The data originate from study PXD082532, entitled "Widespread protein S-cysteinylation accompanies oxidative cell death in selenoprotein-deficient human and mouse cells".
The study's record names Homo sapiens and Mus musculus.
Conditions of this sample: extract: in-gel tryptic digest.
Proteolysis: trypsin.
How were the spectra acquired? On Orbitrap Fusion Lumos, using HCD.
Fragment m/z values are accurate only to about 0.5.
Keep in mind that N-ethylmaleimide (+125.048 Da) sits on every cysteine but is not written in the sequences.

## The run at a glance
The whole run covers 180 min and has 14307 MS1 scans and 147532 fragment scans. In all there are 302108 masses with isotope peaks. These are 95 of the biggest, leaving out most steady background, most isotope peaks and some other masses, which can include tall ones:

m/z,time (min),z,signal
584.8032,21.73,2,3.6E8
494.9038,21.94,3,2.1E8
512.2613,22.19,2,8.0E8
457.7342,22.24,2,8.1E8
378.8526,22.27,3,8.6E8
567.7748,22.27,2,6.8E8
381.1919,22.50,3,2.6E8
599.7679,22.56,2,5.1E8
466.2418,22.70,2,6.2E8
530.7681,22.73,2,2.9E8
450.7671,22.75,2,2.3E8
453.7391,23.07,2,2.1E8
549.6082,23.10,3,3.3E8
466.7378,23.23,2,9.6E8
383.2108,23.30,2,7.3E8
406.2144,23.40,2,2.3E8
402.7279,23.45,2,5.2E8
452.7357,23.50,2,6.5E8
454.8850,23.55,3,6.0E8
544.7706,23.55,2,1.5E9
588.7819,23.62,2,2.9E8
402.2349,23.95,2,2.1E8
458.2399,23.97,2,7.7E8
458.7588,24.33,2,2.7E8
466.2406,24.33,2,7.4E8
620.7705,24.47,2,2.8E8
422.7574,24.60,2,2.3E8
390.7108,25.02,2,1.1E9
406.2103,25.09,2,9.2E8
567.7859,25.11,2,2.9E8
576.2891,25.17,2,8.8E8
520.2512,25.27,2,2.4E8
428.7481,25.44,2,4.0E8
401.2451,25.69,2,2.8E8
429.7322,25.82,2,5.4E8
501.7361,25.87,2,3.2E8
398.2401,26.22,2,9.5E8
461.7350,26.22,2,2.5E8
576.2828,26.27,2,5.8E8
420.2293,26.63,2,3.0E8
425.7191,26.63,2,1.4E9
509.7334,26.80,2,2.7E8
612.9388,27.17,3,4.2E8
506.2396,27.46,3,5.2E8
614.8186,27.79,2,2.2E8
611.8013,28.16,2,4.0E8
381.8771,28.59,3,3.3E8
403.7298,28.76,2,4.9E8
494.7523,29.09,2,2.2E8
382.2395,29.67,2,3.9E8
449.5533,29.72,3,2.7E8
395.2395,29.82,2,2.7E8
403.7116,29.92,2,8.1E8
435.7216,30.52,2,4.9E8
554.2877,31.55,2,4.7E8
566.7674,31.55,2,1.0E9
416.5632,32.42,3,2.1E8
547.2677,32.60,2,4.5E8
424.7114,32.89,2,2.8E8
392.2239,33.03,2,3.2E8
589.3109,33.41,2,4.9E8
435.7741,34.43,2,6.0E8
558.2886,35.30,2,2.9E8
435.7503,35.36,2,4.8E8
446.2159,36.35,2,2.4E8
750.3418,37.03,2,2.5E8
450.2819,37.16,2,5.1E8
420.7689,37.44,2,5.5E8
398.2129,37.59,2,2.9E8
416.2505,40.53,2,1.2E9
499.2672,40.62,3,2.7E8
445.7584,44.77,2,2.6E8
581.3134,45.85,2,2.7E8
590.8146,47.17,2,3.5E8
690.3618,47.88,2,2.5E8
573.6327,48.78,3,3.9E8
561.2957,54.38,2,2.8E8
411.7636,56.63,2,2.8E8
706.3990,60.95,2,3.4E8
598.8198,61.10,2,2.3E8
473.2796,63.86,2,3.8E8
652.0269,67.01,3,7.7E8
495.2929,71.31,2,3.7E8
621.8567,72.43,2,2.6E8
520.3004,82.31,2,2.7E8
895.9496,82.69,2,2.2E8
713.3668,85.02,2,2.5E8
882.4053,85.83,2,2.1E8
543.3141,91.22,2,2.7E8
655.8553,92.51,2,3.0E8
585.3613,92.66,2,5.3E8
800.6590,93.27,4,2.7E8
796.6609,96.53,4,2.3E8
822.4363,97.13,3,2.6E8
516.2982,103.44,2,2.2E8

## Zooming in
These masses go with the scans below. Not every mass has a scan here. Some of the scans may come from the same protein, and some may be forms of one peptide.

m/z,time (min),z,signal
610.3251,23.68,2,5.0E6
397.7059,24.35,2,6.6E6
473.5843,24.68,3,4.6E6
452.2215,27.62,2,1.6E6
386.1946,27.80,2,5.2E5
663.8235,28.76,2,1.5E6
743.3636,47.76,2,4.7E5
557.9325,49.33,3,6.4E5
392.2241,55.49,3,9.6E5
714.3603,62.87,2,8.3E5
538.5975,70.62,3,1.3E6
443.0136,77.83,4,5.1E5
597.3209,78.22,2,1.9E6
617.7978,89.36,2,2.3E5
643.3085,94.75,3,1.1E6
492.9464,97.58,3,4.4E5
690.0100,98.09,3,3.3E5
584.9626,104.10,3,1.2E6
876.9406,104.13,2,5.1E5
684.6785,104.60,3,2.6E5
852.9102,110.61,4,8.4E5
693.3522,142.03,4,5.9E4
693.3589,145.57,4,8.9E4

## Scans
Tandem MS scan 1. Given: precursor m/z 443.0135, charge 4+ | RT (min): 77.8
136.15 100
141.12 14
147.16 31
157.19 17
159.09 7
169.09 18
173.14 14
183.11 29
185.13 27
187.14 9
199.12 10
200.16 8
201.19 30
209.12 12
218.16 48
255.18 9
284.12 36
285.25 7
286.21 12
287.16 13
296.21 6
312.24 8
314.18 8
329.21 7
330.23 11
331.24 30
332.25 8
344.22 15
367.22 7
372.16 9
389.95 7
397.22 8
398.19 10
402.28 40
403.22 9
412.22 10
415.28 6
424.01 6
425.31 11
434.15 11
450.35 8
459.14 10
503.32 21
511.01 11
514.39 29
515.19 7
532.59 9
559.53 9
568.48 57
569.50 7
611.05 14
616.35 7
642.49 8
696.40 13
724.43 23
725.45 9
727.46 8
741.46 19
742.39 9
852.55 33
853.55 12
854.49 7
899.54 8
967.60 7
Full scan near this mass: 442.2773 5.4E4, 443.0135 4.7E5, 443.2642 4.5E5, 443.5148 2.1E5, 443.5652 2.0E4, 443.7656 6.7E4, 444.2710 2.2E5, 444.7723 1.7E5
Peak labels: 147.16 -> y1+, 218.16 -> y2+, 331.24 -> y3+, 402.28 -> y4+, 503.32 -> y5+, 616.35 -> y6+, 899.54 -> y9+, 450.35 -> y9++, 967.60 -> b8+, 314.18 -> y3-NH3+, 724.43 -> b6-H2O+, 852.55 -> b7-H2O+, 511.01 -> b9-H2O++, 568.48 -> b10-H2O++, 201.19 -> a2+, 514.39 -> y10++ or y14+++, 403.22 -> y4+ isotope
Candidate: EVFRPLKPADLTALAK (confidence 99%)
From: Mitogen-activated protein kinase kinase kinase kinase 4 (MAP4K4, O95819, Homo sapiens)

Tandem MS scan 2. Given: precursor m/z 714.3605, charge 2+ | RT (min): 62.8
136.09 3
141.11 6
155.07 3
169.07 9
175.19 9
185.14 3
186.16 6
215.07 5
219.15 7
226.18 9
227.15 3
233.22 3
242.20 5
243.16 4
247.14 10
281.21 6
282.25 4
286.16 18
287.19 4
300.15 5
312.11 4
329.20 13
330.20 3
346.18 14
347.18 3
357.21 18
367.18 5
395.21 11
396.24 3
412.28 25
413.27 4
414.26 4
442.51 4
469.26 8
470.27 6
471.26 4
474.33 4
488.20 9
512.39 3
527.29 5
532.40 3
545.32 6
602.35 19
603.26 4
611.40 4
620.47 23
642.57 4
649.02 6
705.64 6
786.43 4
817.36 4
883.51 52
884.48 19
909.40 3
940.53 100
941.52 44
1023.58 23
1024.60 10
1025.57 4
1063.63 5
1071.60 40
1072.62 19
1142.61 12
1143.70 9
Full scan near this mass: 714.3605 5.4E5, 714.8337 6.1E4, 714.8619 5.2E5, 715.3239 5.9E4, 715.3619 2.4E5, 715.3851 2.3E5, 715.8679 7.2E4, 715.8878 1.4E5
Peak labels: 175.19 -> y1+, 474.33 -> y4+, 602.35 -> y6+, 786.43 -> y8+, 883.51 -> y9+, 940.53 -> y10+, 1071.60 -> y11+, 1142.61 -> y12+, 620.47 -> y13++, 649.02 -> y14++, 286.16 -> b3+, 357.21 -> b4+, 488.20 -> b5+, 329.20 -> a4+, 603.26 -> y6+ isotope, 884.48 -> y9+ isotope, 941.52 -> y10+ isotope, 1072.62 -> y11+ isotope, 1143.70 -> y12+ isotope
Candidate: MGPAMGPALGAGIER (confidence 99%)
From: Heterogeneous nuclear ribonucleoprotein M (HNRNPM, P52272, Homo sapiens)

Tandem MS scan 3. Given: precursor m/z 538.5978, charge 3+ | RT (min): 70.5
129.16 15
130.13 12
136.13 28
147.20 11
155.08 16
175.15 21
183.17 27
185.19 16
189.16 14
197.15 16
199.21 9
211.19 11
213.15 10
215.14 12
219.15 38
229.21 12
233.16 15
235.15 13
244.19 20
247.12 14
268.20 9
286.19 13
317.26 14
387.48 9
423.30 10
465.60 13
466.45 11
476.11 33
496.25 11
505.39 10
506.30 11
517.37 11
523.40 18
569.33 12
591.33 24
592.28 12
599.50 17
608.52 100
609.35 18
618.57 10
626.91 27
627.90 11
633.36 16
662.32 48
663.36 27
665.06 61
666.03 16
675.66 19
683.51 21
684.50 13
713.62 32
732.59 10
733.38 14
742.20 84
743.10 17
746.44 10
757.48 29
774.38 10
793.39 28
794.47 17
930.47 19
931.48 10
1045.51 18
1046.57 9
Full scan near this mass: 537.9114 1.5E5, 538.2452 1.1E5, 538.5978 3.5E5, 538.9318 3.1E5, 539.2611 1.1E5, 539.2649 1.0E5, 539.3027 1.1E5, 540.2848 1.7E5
Peak labels: 175.15 -> y1+, 591.33 -> y5+, 662.32 -> y6+, 793.39 -> y7+, 930.47 -> y8+, 1045.51 -> y9+, 523.40 -> y9++, 608.52 -> y11++, 665.06 -> y12++, 713.62 -> y13++, 476.11 -> y13+++, 742.20 -> y14++, 189.16 -> b2+, 286.19 -> b3+, 569.33 -> b6+, 599.50 -> b12++ or y11-H2O++, 592.28 -> y5+ isotope, 663.36 -> y6+ isotope, 794.47 -> y7+ isotope, 931.48 -> y8+ isotope, 1046.57 -> y9+ isotope
Candidate: MGPLGLDHMASSIER (confidence 99%)
From: Heterogeneous nuclear ribonucleoprotein M (HNRNPM, P52272, Homo sapiens)

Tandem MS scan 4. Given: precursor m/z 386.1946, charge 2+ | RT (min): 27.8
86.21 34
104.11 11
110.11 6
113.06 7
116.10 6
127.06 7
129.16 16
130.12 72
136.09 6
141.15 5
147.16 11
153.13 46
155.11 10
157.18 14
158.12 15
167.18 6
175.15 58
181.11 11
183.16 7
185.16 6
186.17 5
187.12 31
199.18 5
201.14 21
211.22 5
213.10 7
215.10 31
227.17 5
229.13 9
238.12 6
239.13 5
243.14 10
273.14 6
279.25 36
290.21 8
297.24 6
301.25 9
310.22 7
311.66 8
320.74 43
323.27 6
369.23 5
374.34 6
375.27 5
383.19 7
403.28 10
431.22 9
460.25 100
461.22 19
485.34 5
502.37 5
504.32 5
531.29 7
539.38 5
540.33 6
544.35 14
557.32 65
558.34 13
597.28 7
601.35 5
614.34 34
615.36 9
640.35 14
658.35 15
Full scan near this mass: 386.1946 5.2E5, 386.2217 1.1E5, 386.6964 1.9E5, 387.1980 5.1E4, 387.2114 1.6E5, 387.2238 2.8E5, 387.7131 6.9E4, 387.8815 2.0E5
Peak labels: 175.15 -> y1+, 290.21 -> y2+, 403.28 -> y3+, 460.25 -> y4+, 557.32 -> y5+, 279.25 -> y5++, 614.34 -> y6+, 158.12 -> b1+, 215.10 -> b2+, 369.23 -> b4+, 157.18 -> y1-H2O+, 273.14 -> y2-NH3+, 539.38 -> y5-H2O+, 540.33 -> y5-NH3+, 130.12 -> a1+, 187.12 -> a2+, 86.21 -> imm L/I, 104.11 -> imm M, 461.22 -> y4+ isotope, 558.34 -> y5+ isotope, 615.36 -> y6+ isotope
Candidate: [Delta:H(2)C(2)]-MGPGIDR (confidence 70%)
From: Heterogeneous nuclear ribonucleoprotein M (HNRNPM, P52272, Homo sapiens), if the peptide is right

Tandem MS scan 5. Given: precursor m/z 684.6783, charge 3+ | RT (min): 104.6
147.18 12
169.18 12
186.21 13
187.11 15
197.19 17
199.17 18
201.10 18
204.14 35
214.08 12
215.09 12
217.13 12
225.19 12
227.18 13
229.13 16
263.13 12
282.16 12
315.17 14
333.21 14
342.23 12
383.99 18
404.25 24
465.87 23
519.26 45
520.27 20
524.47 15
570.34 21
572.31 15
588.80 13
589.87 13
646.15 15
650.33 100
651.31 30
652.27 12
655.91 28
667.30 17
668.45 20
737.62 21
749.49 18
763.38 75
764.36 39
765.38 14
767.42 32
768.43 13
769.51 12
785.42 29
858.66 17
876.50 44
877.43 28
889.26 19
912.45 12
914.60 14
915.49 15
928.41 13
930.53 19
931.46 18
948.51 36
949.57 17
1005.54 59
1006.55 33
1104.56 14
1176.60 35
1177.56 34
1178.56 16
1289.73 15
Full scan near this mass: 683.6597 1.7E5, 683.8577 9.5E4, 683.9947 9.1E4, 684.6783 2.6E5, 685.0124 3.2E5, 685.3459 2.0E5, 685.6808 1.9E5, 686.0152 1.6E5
Peak labels: none made
Candidate: no peptide assigned

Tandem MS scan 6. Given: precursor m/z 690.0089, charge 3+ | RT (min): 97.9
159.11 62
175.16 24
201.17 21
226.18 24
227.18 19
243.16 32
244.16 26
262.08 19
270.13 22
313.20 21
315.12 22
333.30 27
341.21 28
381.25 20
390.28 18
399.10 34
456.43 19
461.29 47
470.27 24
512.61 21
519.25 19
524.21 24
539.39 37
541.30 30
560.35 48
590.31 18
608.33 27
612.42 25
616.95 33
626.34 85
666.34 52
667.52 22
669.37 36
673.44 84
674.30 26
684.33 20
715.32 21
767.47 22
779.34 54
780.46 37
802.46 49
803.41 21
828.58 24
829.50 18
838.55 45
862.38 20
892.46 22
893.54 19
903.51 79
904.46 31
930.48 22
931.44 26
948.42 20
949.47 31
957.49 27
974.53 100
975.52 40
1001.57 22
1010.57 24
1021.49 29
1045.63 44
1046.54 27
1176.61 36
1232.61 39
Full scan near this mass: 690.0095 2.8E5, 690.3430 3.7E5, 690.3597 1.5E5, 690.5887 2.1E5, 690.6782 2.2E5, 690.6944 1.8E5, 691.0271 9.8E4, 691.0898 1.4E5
Peak labels: 333.30 -> y3+, 519.25 -> y5+, 666.34 -> y6+, 779.34 -> y7+, 390.28 -> y7++, 892.46 -> y8+, 1021.49 -> y9+, 949.47 -> y17++, 399.10 -> b3+, 684.33 -> b6+, 948.42 -> b8+, 524.21 -> b9++, 1176.61 -> b10+, 315.12 -> y3-H2O+, 381.25 -> b3-H2O+, 930.48 -> b8-H2O+, 931.44 -> b8-NH3+, 667.52 -> y6+ isotope
Candidate: [Acetyl]-EKVGEVTYVELLM[Oxidation]DAEGK (confidence 30%) / EK[Acetyl]VGEVTYVELLM[Oxidation]DAEGK (confidence 10%)
From: Heterogeneous nuclear ribonucleoprotein M (HNRNPM, P52272, Homo sapiens), if the peptide is right

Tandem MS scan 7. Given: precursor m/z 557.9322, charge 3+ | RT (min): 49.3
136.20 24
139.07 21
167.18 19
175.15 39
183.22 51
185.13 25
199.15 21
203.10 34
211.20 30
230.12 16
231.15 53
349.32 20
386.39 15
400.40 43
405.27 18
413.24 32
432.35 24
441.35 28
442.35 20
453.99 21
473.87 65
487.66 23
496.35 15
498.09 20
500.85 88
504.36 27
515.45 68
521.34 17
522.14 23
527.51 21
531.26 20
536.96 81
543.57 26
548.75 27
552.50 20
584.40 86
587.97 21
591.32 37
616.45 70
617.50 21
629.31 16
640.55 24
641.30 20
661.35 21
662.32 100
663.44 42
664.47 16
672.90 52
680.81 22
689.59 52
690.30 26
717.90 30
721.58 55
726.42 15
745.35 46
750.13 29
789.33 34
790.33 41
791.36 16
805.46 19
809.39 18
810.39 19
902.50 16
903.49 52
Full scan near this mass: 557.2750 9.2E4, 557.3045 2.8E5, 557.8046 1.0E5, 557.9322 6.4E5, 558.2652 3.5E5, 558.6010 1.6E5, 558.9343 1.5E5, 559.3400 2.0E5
Compared with scan 3, the neutral mass is about 58.00 Da heavier. Recurring here: that scan's y1+, y5+ and y6+.
Peak labels: 175.15 -> y1+, 504.36 -> y4+, 591.32 -> y5+, 662.32 -> y6+, 809.39 -> y7+, 405.27 -> y7++, 473.87 -> y8++, 531.26 -> y9++, 587.97 -> y10++, 616.45 -> y11++, 672.90 -> y12++, 721.58 -> y13++, 750.13 -> y14++, 231.15 -> b2+, 441.35 -> b4+, 498.09 -> b5+, 726.42 -> b7+, 432.35 -> b8++, 203.10 -> a2+, 663.44 -> y6+ isotope
Candidate: [Acetyl]-MGPLGLDHM[Oxidation]ASSIER (confidence 85%)
From: Heterogeneous nuclear ribonucleoprotein M (HNRNPM, P52272, Homo sapiens)

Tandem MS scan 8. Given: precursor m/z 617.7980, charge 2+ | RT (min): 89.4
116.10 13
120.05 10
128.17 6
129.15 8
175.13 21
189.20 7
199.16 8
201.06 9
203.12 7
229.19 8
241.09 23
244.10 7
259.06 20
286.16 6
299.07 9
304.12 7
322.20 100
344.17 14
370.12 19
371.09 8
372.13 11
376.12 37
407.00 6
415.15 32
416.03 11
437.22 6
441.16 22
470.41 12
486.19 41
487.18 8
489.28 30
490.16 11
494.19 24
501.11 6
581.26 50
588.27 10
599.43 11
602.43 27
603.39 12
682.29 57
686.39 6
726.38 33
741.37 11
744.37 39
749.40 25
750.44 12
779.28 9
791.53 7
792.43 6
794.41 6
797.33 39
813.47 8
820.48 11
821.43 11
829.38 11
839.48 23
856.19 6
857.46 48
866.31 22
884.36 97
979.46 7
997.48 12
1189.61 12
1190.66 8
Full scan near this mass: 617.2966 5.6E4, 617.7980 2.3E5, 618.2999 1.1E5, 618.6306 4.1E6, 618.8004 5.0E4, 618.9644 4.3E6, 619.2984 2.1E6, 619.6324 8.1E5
Peak labels: 175.13 -> y1+, 376.12 -> y4+, 489.28 -> y5+, 602.43 -> y6+, 749.40 -> y7+, 820.48 -> y8+, 344.17 -> b2+, 415.15 -> b3+, 486.19 -> b4+, 437.22 -> y9-H2O++, 201.06 -> a1+, 120.05 -> imm F, 416.03 -> b3+ isotope, 487.18 -> b4+ isotope, 490.16 -> y5+ isotope, 603.39 -> y6+ isotope, 750.44 -> y7+ isotope
Candidate: CDAAFIIGSGR (confidence 99%)
From: Unhealthy ribosome biogenesis protein 2 homolog (URB2, Q14146, Homo sapiens)

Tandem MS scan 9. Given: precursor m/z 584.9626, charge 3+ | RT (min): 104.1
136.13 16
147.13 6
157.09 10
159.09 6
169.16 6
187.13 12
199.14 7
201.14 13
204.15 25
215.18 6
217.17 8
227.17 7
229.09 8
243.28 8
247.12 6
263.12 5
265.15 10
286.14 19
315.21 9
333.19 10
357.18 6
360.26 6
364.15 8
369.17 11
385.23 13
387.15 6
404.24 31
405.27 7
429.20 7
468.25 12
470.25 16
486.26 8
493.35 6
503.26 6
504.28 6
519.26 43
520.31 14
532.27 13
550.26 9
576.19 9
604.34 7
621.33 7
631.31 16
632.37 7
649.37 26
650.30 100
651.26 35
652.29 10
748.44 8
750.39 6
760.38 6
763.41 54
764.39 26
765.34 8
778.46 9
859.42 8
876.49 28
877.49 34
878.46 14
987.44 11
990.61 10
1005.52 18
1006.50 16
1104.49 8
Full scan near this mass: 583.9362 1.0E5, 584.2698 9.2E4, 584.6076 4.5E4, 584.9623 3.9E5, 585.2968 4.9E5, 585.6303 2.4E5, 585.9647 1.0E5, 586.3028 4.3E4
Peak labels: 147.13 -> y1+, 204.15 -> y2+, 333.19 -> y3+, 404.24 -> y4+, 519.26 -> y5+, 650.30 -> y6+, 763.41 -> y7+, 876.49 -> y8+, 1005.52 -> y9+, 503.26 -> y9++, 1104.49 -> y10+, 157.09 -> b2+, 286.14 -> b3+, 385.23 -> b4+, 486.26 -> b5+, 649.37 -> b6+, 748.44 -> b7+, 877.49 -> b8+, 990.61 -> b9+, 187.13 -> y2-NH3+, 315.21 -> y3-H2O+, 387.15 -> y4-NH3+, 468.25 -> b5-H2O+, 631.31 -> b6-H2O+, 621.33 -> a6+, 859.42 -> b8-H2O+ or y8-NH3+, 136.13 -> imm Y, 405.27 -> y4+ isotope, 520.31 -> y5+ isotope, 651.26 -> y6+ isotope, 764.39 -> y7+ isotope, 878.46 -> b8+ isotope
Candidate: VGEVTYVELLMDAEGK (confidence 99%)
From: Heterogeneous nuclear ribonucleoprotein M (HNRNPM, P52272, Homo sapiens)

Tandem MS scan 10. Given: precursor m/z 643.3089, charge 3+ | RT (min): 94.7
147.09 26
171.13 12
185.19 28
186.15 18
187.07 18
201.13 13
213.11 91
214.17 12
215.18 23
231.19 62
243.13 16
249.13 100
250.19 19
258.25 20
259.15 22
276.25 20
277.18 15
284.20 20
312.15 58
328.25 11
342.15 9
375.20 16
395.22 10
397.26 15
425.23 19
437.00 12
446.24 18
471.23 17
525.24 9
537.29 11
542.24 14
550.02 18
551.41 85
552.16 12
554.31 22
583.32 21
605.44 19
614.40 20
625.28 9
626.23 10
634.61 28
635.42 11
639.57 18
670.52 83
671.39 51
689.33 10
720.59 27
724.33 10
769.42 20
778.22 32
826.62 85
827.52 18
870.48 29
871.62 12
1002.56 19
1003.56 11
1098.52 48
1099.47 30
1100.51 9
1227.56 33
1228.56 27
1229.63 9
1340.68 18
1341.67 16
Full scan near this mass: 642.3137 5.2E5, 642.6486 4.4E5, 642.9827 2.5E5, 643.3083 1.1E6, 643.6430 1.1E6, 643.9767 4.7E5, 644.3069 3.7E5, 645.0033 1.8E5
Peak labels: 147.09 -> y1+, 276.25 -> y2+, 375.20 -> y3+, 446.24 -> y4+, 583.32 -> y5+, 769.42 -> y7+, 870.48 -> y8+, 1098.52 -> y9+, 550.02 -> y9++, 1227.56 -> y10+, 614.40 -> y10++, 1340.68 -> y11+, 720.59 -> y12++, 778.22 -> y13++, 826.62 -> y14++, 551.41 -> y14+++, 605.44 -> y10-H2O++, 471.23 -> b4-H2O+, 249.13 -> a2+, 259.15 -> b2-H2O+ or y2-NH3+, 670.52 -> y6+ or y11++, 871.62 -> y8+ isotope, 1099.47 -> y9+ isotope, 1228.56 -> y10+ isotope, 1341.67 -> y11+ isotope
Candidate: EFPDVLECTVSHAVEK (confidence 99%)
From: Glutamate--cysteine ligase regulatory subunit (GCLM, P48507, Homo sapiens)

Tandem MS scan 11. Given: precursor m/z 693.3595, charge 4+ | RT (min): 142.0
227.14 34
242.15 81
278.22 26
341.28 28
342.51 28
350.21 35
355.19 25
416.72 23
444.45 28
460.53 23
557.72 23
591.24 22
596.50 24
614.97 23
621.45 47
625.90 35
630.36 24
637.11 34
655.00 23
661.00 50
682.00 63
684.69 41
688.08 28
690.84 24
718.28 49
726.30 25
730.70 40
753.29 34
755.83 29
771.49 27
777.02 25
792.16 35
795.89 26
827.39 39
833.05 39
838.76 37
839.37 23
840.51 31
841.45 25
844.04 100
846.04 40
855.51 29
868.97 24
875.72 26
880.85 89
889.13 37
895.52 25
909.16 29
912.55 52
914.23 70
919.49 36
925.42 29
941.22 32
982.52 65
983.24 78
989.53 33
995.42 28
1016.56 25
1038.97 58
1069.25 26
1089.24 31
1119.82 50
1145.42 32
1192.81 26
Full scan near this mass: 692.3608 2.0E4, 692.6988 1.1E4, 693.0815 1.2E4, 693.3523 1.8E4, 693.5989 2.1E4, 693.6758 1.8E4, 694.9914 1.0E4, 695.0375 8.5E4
Peak labels: 982.52 -> y9+, 690.84 -> y12++, 792.16 -> y14++, 655.00 -> y18+++, 1038.97 -> y19++, 844.04 -> y23+++, 242.15 -> b2+, 355.19 -> b3+, 596.50 -> b5+, 1016.56 -> b9+, 753.29 -> b14++, 1069.25 -> b19++, 875.72 -> b24+++, 868.97 -> y16-H2O++
Candidate: IQLQLVLHAGDTTNFHFSNESTAVK (confidence 99%)
From: General transcription factor IIH subunit 1 (GTF2H1, P32780, Homo sapiens)

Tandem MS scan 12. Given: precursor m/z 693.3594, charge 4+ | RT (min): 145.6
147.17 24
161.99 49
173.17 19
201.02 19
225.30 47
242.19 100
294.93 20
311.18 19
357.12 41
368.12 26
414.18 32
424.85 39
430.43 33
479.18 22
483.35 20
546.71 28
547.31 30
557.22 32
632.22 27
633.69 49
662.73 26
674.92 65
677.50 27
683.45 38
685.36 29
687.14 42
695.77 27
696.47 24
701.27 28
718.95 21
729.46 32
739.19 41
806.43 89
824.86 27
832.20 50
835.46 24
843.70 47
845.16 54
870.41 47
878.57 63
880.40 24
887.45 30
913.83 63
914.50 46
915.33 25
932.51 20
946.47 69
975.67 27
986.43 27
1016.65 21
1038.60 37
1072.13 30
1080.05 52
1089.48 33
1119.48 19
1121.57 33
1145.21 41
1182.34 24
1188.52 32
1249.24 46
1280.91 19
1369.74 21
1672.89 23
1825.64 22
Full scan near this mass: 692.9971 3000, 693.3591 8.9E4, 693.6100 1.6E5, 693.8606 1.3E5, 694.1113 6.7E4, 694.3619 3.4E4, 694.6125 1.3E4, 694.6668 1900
The same precursor as scan 11, but 4 min later. The peaks in common include scan 11's b2+, b9+ and y19++.
Peak labels: 147.17 -> y1+, 835.46 -> y8+, 1119.48 -> y10+, 1825.64 -> y17+, 913.83 -> y17++, 1038.60 -> y19++, 806.43 -> y22+++, 242.19 -> b2+, 483.35 -> b4+, 1016.65 -> b9+, 1188.52 -> b11+, 695.77 -> b13++, 677.50 -> b6-H2O+
Candidate: IQLQLVLHAGDTTNFHFSNESTAVK (confidence 99%)
From: General transcription factor IIH subunit 1 (GTF2H1, P32780, Homo sapiens)

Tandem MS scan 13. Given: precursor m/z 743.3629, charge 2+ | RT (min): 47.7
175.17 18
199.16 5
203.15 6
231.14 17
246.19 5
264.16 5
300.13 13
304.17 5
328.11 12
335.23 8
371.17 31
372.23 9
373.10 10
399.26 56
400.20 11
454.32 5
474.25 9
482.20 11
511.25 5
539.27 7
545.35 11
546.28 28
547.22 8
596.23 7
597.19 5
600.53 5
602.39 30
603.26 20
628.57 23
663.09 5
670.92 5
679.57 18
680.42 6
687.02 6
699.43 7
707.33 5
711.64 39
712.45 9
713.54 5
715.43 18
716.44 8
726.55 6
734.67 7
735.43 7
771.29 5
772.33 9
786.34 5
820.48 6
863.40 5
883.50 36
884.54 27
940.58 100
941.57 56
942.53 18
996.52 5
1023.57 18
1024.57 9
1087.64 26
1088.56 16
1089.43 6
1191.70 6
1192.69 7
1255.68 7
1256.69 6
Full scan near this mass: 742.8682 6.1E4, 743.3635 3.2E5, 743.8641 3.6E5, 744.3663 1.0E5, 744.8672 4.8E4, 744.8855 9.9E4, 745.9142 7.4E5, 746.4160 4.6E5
Compared with scan 2, this peptide measures about 58.00 Da heavier. Recurring here: scan 2's y1+, y4+, y6+, y9+ and y10+. Moved by the same mass: scan 2's b5+ to 546.28.
Peak labels: 175.17 -> y1+, 304.17 -> y2+, 474.25 -> y4+, 545.35 -> y5+, 602.39 -> y6+, 715.43 -> y7+, 883.50 -> y9+, 940.58 -> y10+, 1087.64 -> y11+, 1255.68 -> y13+, 628.57 -> y13++, 231.14 -> b2+, 328.11 -> b3+, 399.26 -> b4+, 546.28 -> b5+, 603.26 -> b6+, 771.29 -> b8+, 203.15 -> a2+, 300.13 -> a3+, 371.17 -> a4+, 400.20 -> b4+ isotope, 547.22 -> b5+ isotope, 716.44 -> y7+ isotope, 1088.56 -> y11+ isotope, 1256.69 -> y13+ isotope
Candidate: [Acetyl]-MGPAM[Oxidation]GPALGAGIER (confidence 90%)
From: Heterogeneous nuclear ribonucleoprotein M (HNRNPM, P52272, Homo sapiens)

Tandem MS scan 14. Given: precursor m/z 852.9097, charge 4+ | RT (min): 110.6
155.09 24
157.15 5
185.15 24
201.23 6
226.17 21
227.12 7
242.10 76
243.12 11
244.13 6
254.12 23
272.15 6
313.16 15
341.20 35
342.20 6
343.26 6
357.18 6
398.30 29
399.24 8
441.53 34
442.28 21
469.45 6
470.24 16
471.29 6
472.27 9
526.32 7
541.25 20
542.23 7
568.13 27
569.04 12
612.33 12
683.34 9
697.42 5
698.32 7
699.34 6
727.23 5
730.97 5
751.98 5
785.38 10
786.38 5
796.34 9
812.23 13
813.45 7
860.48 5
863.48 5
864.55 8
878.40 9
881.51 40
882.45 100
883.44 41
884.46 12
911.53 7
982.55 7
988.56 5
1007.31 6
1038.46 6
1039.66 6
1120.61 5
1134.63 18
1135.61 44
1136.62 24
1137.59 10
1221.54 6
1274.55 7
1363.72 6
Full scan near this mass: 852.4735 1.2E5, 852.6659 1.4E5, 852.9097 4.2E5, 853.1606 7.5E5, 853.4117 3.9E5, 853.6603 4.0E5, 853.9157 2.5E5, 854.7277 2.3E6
Peak labels: 398.30 -> y4+, 469.45 -> y5+, 526.32 -> y6+, 697.42 -> y8+, 881.51 -> y10+, 441.53 -> y10++, 1134.63 -> y13+, 568.13 -> y13++, 863.48 -> y10-H2O+, 864.55 -> y10-NH3+, 785.38 -> a9+, 399.24 -> y4+ isotope
Candidate: [Carbamyl]-AAGVEAAAEVAATEIKM[Oxidation]EEESGAPGVPSGNGAPGPK (confidence 35%)
From: Heterogeneous nuclear ribonucleoprotein M (HNRNPM, P52272, Homo sapiens), if the peptide is right

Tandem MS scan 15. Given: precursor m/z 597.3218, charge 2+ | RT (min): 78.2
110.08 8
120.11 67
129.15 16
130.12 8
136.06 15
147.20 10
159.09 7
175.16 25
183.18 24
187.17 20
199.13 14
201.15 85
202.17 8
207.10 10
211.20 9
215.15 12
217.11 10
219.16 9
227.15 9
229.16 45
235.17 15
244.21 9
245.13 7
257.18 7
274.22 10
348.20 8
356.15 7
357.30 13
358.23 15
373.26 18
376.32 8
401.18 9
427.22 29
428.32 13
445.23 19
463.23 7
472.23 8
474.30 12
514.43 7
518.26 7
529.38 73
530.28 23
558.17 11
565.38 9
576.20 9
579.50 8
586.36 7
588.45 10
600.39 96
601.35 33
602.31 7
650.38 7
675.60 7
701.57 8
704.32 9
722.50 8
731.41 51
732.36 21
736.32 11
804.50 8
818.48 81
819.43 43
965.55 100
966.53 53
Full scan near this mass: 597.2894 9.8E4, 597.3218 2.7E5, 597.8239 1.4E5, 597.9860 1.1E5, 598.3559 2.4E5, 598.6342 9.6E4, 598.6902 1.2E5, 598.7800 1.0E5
Peak labels: 175.16 -> y1+, 274.22 -> y2+, 373.26 -> y3+, 472.23 -> y4+, 529.38 -> y5+, 600.39 -> y6+, 731.41 -> y7+, 818.48 -> y8+, 965.55 -> y9+, 229.16 -> b2+, 376.32 -> b3+, 463.23 -> b4+, 257.18 -> y2-NH3+, 356.15 -> y3-NH3+, 211.20 -> b2-H2O+, 358.23 -> b3-H2O+, 445.23 -> b4-H2O+, 576.20 -> b5-H2O+, 704.32 -> b7-H2O+, 201.15 -> a2+, 348.20 -> a3+, 588.45 -> p-H2O++, 120.11 -> imm F, 530.28 -> y5+ isotope, 601.35 -> y6+ isotope, 732.36 -> y7+ isotope, 819.43 -> y8+ isotope, 966.53 -> y9+ isotope
Candidate: EVFSMAGVVVR (confidence 99%)
From: Heterogeneous nuclear ribonucleoprotein M (HNRNPM, P52272, Homo sapiens)

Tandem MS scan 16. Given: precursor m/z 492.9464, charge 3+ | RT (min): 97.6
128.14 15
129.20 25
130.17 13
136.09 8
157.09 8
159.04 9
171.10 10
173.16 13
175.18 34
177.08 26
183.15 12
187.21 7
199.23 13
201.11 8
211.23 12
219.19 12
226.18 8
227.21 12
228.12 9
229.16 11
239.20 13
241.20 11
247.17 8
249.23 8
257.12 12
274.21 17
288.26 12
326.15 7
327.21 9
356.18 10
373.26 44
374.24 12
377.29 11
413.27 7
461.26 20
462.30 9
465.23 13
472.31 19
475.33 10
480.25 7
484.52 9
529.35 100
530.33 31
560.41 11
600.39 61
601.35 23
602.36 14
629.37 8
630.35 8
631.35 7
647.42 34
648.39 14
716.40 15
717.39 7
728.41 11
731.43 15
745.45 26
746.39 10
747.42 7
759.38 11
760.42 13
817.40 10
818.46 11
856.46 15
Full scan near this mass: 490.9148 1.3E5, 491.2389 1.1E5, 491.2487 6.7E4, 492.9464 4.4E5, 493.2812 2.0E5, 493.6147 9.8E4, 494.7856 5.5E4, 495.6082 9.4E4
Compared with scan 15, this peptide measures about 283.19 Da heavier. The peaks in common include scan 15's y1+, y2+, y3+, y4+, y5+, y6+, y7+ and y8+.
Peak labels: 175.18 -> y1+, 274.21 -> y2+, 373.26 -> y3+, 187.21 -> y3++, 472.31 -> y4+, 529.35 -> y5+, 600.39 -> y6+, 731.43 -> y7+, 818.46 -> y8+, 413.27 -> b3+, 157.09 -> y1-H2O+, 728.41 -> b6-H2O+, 128.14 -> a1+, 257.12 -> y2-NH3+ or b4++, 374.24 -> y3+ isotope, 530.33 -> y5+ isotope, 601.35 -> y6+ isotope
Candidate: [Acetyl]-LKEVFSMAGVVVR (confidence 80%)
From: Heterogeneous nuclear ribonucleoprotein M (HNRNPM, P52272, Homo sapiens), if the peptide is right

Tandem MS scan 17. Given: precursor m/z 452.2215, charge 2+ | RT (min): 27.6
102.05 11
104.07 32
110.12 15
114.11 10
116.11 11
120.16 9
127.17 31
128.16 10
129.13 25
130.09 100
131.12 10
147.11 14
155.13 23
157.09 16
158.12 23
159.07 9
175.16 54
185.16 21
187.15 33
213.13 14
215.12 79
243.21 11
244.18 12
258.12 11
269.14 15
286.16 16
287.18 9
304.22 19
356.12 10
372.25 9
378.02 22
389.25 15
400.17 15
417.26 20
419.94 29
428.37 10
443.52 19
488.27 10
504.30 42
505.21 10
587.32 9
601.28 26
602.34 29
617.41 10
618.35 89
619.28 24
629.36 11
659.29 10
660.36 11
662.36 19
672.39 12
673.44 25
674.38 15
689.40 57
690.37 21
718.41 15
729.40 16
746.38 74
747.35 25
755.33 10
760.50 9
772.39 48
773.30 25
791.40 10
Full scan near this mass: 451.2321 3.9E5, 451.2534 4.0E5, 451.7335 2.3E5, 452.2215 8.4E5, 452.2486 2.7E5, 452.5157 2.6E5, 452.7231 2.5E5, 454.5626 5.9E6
Peak labels: 175.16 -> y1+, 304.22 -> y2+, 417.26 -> y3+, 504.30 -> y4+, 618.35 -> y5+, 689.40 -> y6+, 746.38 -> y7+, 158.12 -> b1+, 215.12 -> b2+, 286.16 -> b3+, 400.17 -> b4+, 729.40 -> b7+, 157.09 -> y1-H2O+, 601.28 -> y5-NH3+, 672.39 -> y6-NH3+, 130.09 -> a1+, 187.15 -> a2+, 258.12 -> a3+, 443.52 -> p-H2O++, 104.07 -> imm M, 505.21 -> y4+ isotope, 619.28 -> y5+ isotope, 690.37 -> y6+ isotope, 747.35 -> y7+ isotope
Candidate: [Delta:H(2)C(2)]-MGANSLER (confidence 80%)
From: Heterogeneous nuclear ribonucleoprotein M (HNRNPM, P52272, Homo sapiens), if the peptide is right

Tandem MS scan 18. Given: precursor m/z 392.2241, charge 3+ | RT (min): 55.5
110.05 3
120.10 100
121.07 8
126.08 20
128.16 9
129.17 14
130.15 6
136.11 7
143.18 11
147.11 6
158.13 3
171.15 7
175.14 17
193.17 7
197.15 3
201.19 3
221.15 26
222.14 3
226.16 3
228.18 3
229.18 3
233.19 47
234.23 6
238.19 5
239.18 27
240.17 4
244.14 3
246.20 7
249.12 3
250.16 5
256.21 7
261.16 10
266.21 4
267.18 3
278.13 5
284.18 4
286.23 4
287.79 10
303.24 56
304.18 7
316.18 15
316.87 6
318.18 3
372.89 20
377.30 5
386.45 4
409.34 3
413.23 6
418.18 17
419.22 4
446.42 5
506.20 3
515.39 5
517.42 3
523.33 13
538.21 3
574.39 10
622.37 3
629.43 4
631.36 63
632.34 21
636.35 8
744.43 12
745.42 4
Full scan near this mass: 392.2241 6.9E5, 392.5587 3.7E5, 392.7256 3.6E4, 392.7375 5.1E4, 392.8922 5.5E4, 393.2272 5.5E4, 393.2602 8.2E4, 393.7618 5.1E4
Peak labels: 175.14 -> y1+, 631.36 -> y5+, 316.18 -> y5++, 744.43 -> y6+, 372.89 -> y6++, 303.24 -> b3+, 418.18 -> y3-NH3+, 120.10 -> imm F, 419.22 -> y3-NH3+ isotope, 632.34 -> y5+ isotope, 745.42 -> y6+ isotope
Candidate: QSSQIPVFIR (confidence 95%)
From: Cadherin-9 (Cdh9, P70407, Mus musculus)

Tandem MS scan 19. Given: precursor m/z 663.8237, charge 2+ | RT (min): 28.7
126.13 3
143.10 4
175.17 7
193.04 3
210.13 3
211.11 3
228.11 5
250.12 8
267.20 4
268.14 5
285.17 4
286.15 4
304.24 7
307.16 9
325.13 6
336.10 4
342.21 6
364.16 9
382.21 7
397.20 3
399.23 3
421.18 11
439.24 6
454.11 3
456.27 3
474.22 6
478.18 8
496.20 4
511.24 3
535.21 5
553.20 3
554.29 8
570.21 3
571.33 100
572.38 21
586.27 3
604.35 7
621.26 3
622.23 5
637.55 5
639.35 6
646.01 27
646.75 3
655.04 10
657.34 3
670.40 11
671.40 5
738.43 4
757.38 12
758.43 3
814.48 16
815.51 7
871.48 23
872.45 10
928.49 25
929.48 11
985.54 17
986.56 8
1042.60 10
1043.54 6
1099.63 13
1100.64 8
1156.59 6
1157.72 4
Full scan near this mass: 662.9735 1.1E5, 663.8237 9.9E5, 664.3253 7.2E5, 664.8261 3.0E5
Peak labels: 175.17 -> y1+, 304.24 -> y2+, 474.22 -> y4+, 571.33 -> y5+, 670.40 -> y6+, 757.38 -> y7+, 814.48 -> y8+, 871.48 -> y9+, 928.49 -> y10+, 985.54 -> y11+, 1042.60 -> y12+, 1099.63 -> y13+, 1156.59 -> y14+, 228.11 -> b2+, 285.17 -> b3+, 342.21 -> b4+, 570.21 -> b8+, 657.34 -> b9+, 554.29 -> y5-NH3+, 210.13 -> b2-H2O+, 267.20 -> b3-H2O+, 268.14 -> b3-NH3+, 325.13 -> b4-NH3+, 382.21 -> b5-NH3+, 439.24 -> b6-NH3+, 496.20 -> b7-NH3+, 553.20 -> b8-NH3+, 639.35 -> b9-H2O+, 738.43 -> b10-H2O+, 143.10 -> a1+, 655.04 -> p-H2O++, 572.38 -> y5+ isotope, 671.40 -> y6+ isotope, 758.43 -> y7+ isotope, 815.51 -> y8+ isotope, 872.45 -> y9+ isotope, 929.48 -> y10+ isotope, 986.56 -> y11+ isotope, 1043.54 -> y12+ isotope, 1100.64 -> y13+ isotope, 1157.72 -> y14+ isotope
Candidate: [Acetyl]-QGGGGGGGSVPGIER (confidence 65%)
From: Heterogeneous nuclear ribonucleoprotein M (HNRNPM, P52272, Homo sapiens), if the peptide is right

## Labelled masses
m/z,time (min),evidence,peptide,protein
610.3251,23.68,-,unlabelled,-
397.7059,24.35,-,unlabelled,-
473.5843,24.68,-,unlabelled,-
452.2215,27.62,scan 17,[Delta:H(2)C(2)]-MGANSLER (uncertain),"HNRNPM, if the peptide is right"
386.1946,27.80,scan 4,[Delta:H(2)C(2)]-MGPGIDR (uncertain),"HNRNPM, if the peptide is right"
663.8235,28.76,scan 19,[Acetyl]-QGGGGGGGSVPGIER (uncertain),"HNRNPM, if the peptide is right"
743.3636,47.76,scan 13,[Acetyl]-MGPAM[Oxidation]GPALGAGIER,HNRNPM
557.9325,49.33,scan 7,[Acetyl]-MGPLGLDHM[Oxidation]ASSIER,HNRNPM
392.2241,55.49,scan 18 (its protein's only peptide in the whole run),QSSQIPVFIR,Cdh9 (rests on one peptide)
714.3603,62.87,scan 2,MGPAMGPALGAGIER,HNRNPM
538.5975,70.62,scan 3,MGPLGLDHMASSIER,HNRNPM
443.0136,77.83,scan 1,EVFRPLKPADLTALAK,MAP4K4
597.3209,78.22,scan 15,EVFSMAGVVVR,HNRNPM
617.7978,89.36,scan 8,CDAAFIIGSGR,URB2
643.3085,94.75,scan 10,EFPDVLECTVSHAVEK,GCLM
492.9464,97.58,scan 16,[Acetyl]-LKEVFSMAGVVVR (uncertain),"HNRNPM, if the peptide is right"
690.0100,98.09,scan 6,[Acetyl]-EKVGEVTYVELLM[Oxidation]DAEGK (only a guess),"HNRNPM, if the peptide is right"
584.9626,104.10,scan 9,VGEVTYVELLMDAEGK,HNRNPM
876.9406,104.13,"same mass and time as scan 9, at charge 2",VGEVTYVELLMDAEGK,HNRNPM
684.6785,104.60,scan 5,unlabelled,-
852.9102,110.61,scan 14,[Carbamyl]-AAGVEAAAEVAATEIKM[Oxidation]EEESGAPGVPSGNGAPGPK (only a guess),"HNRNPM, if the peptide is right"
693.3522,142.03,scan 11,IQLQLVLHAGDTTNFHFSNESTAVK,GTF2H1
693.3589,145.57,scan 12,IQLQLVLHAGDTTNFHFSNESTAVK,GTF2H1

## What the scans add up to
- Scans 2, 3, 7, 9, 13 and 15: 4 peptides of Heterogeneous nuclear ribonucleoprotein M (HNRNPM, P52272, Homo sapiens). These scans cover residues 95-110, 222-232, 457-471 and 592-606 of its 730 residues. Scans 4, 6, 14, 16, 17 and 19 may belong here too.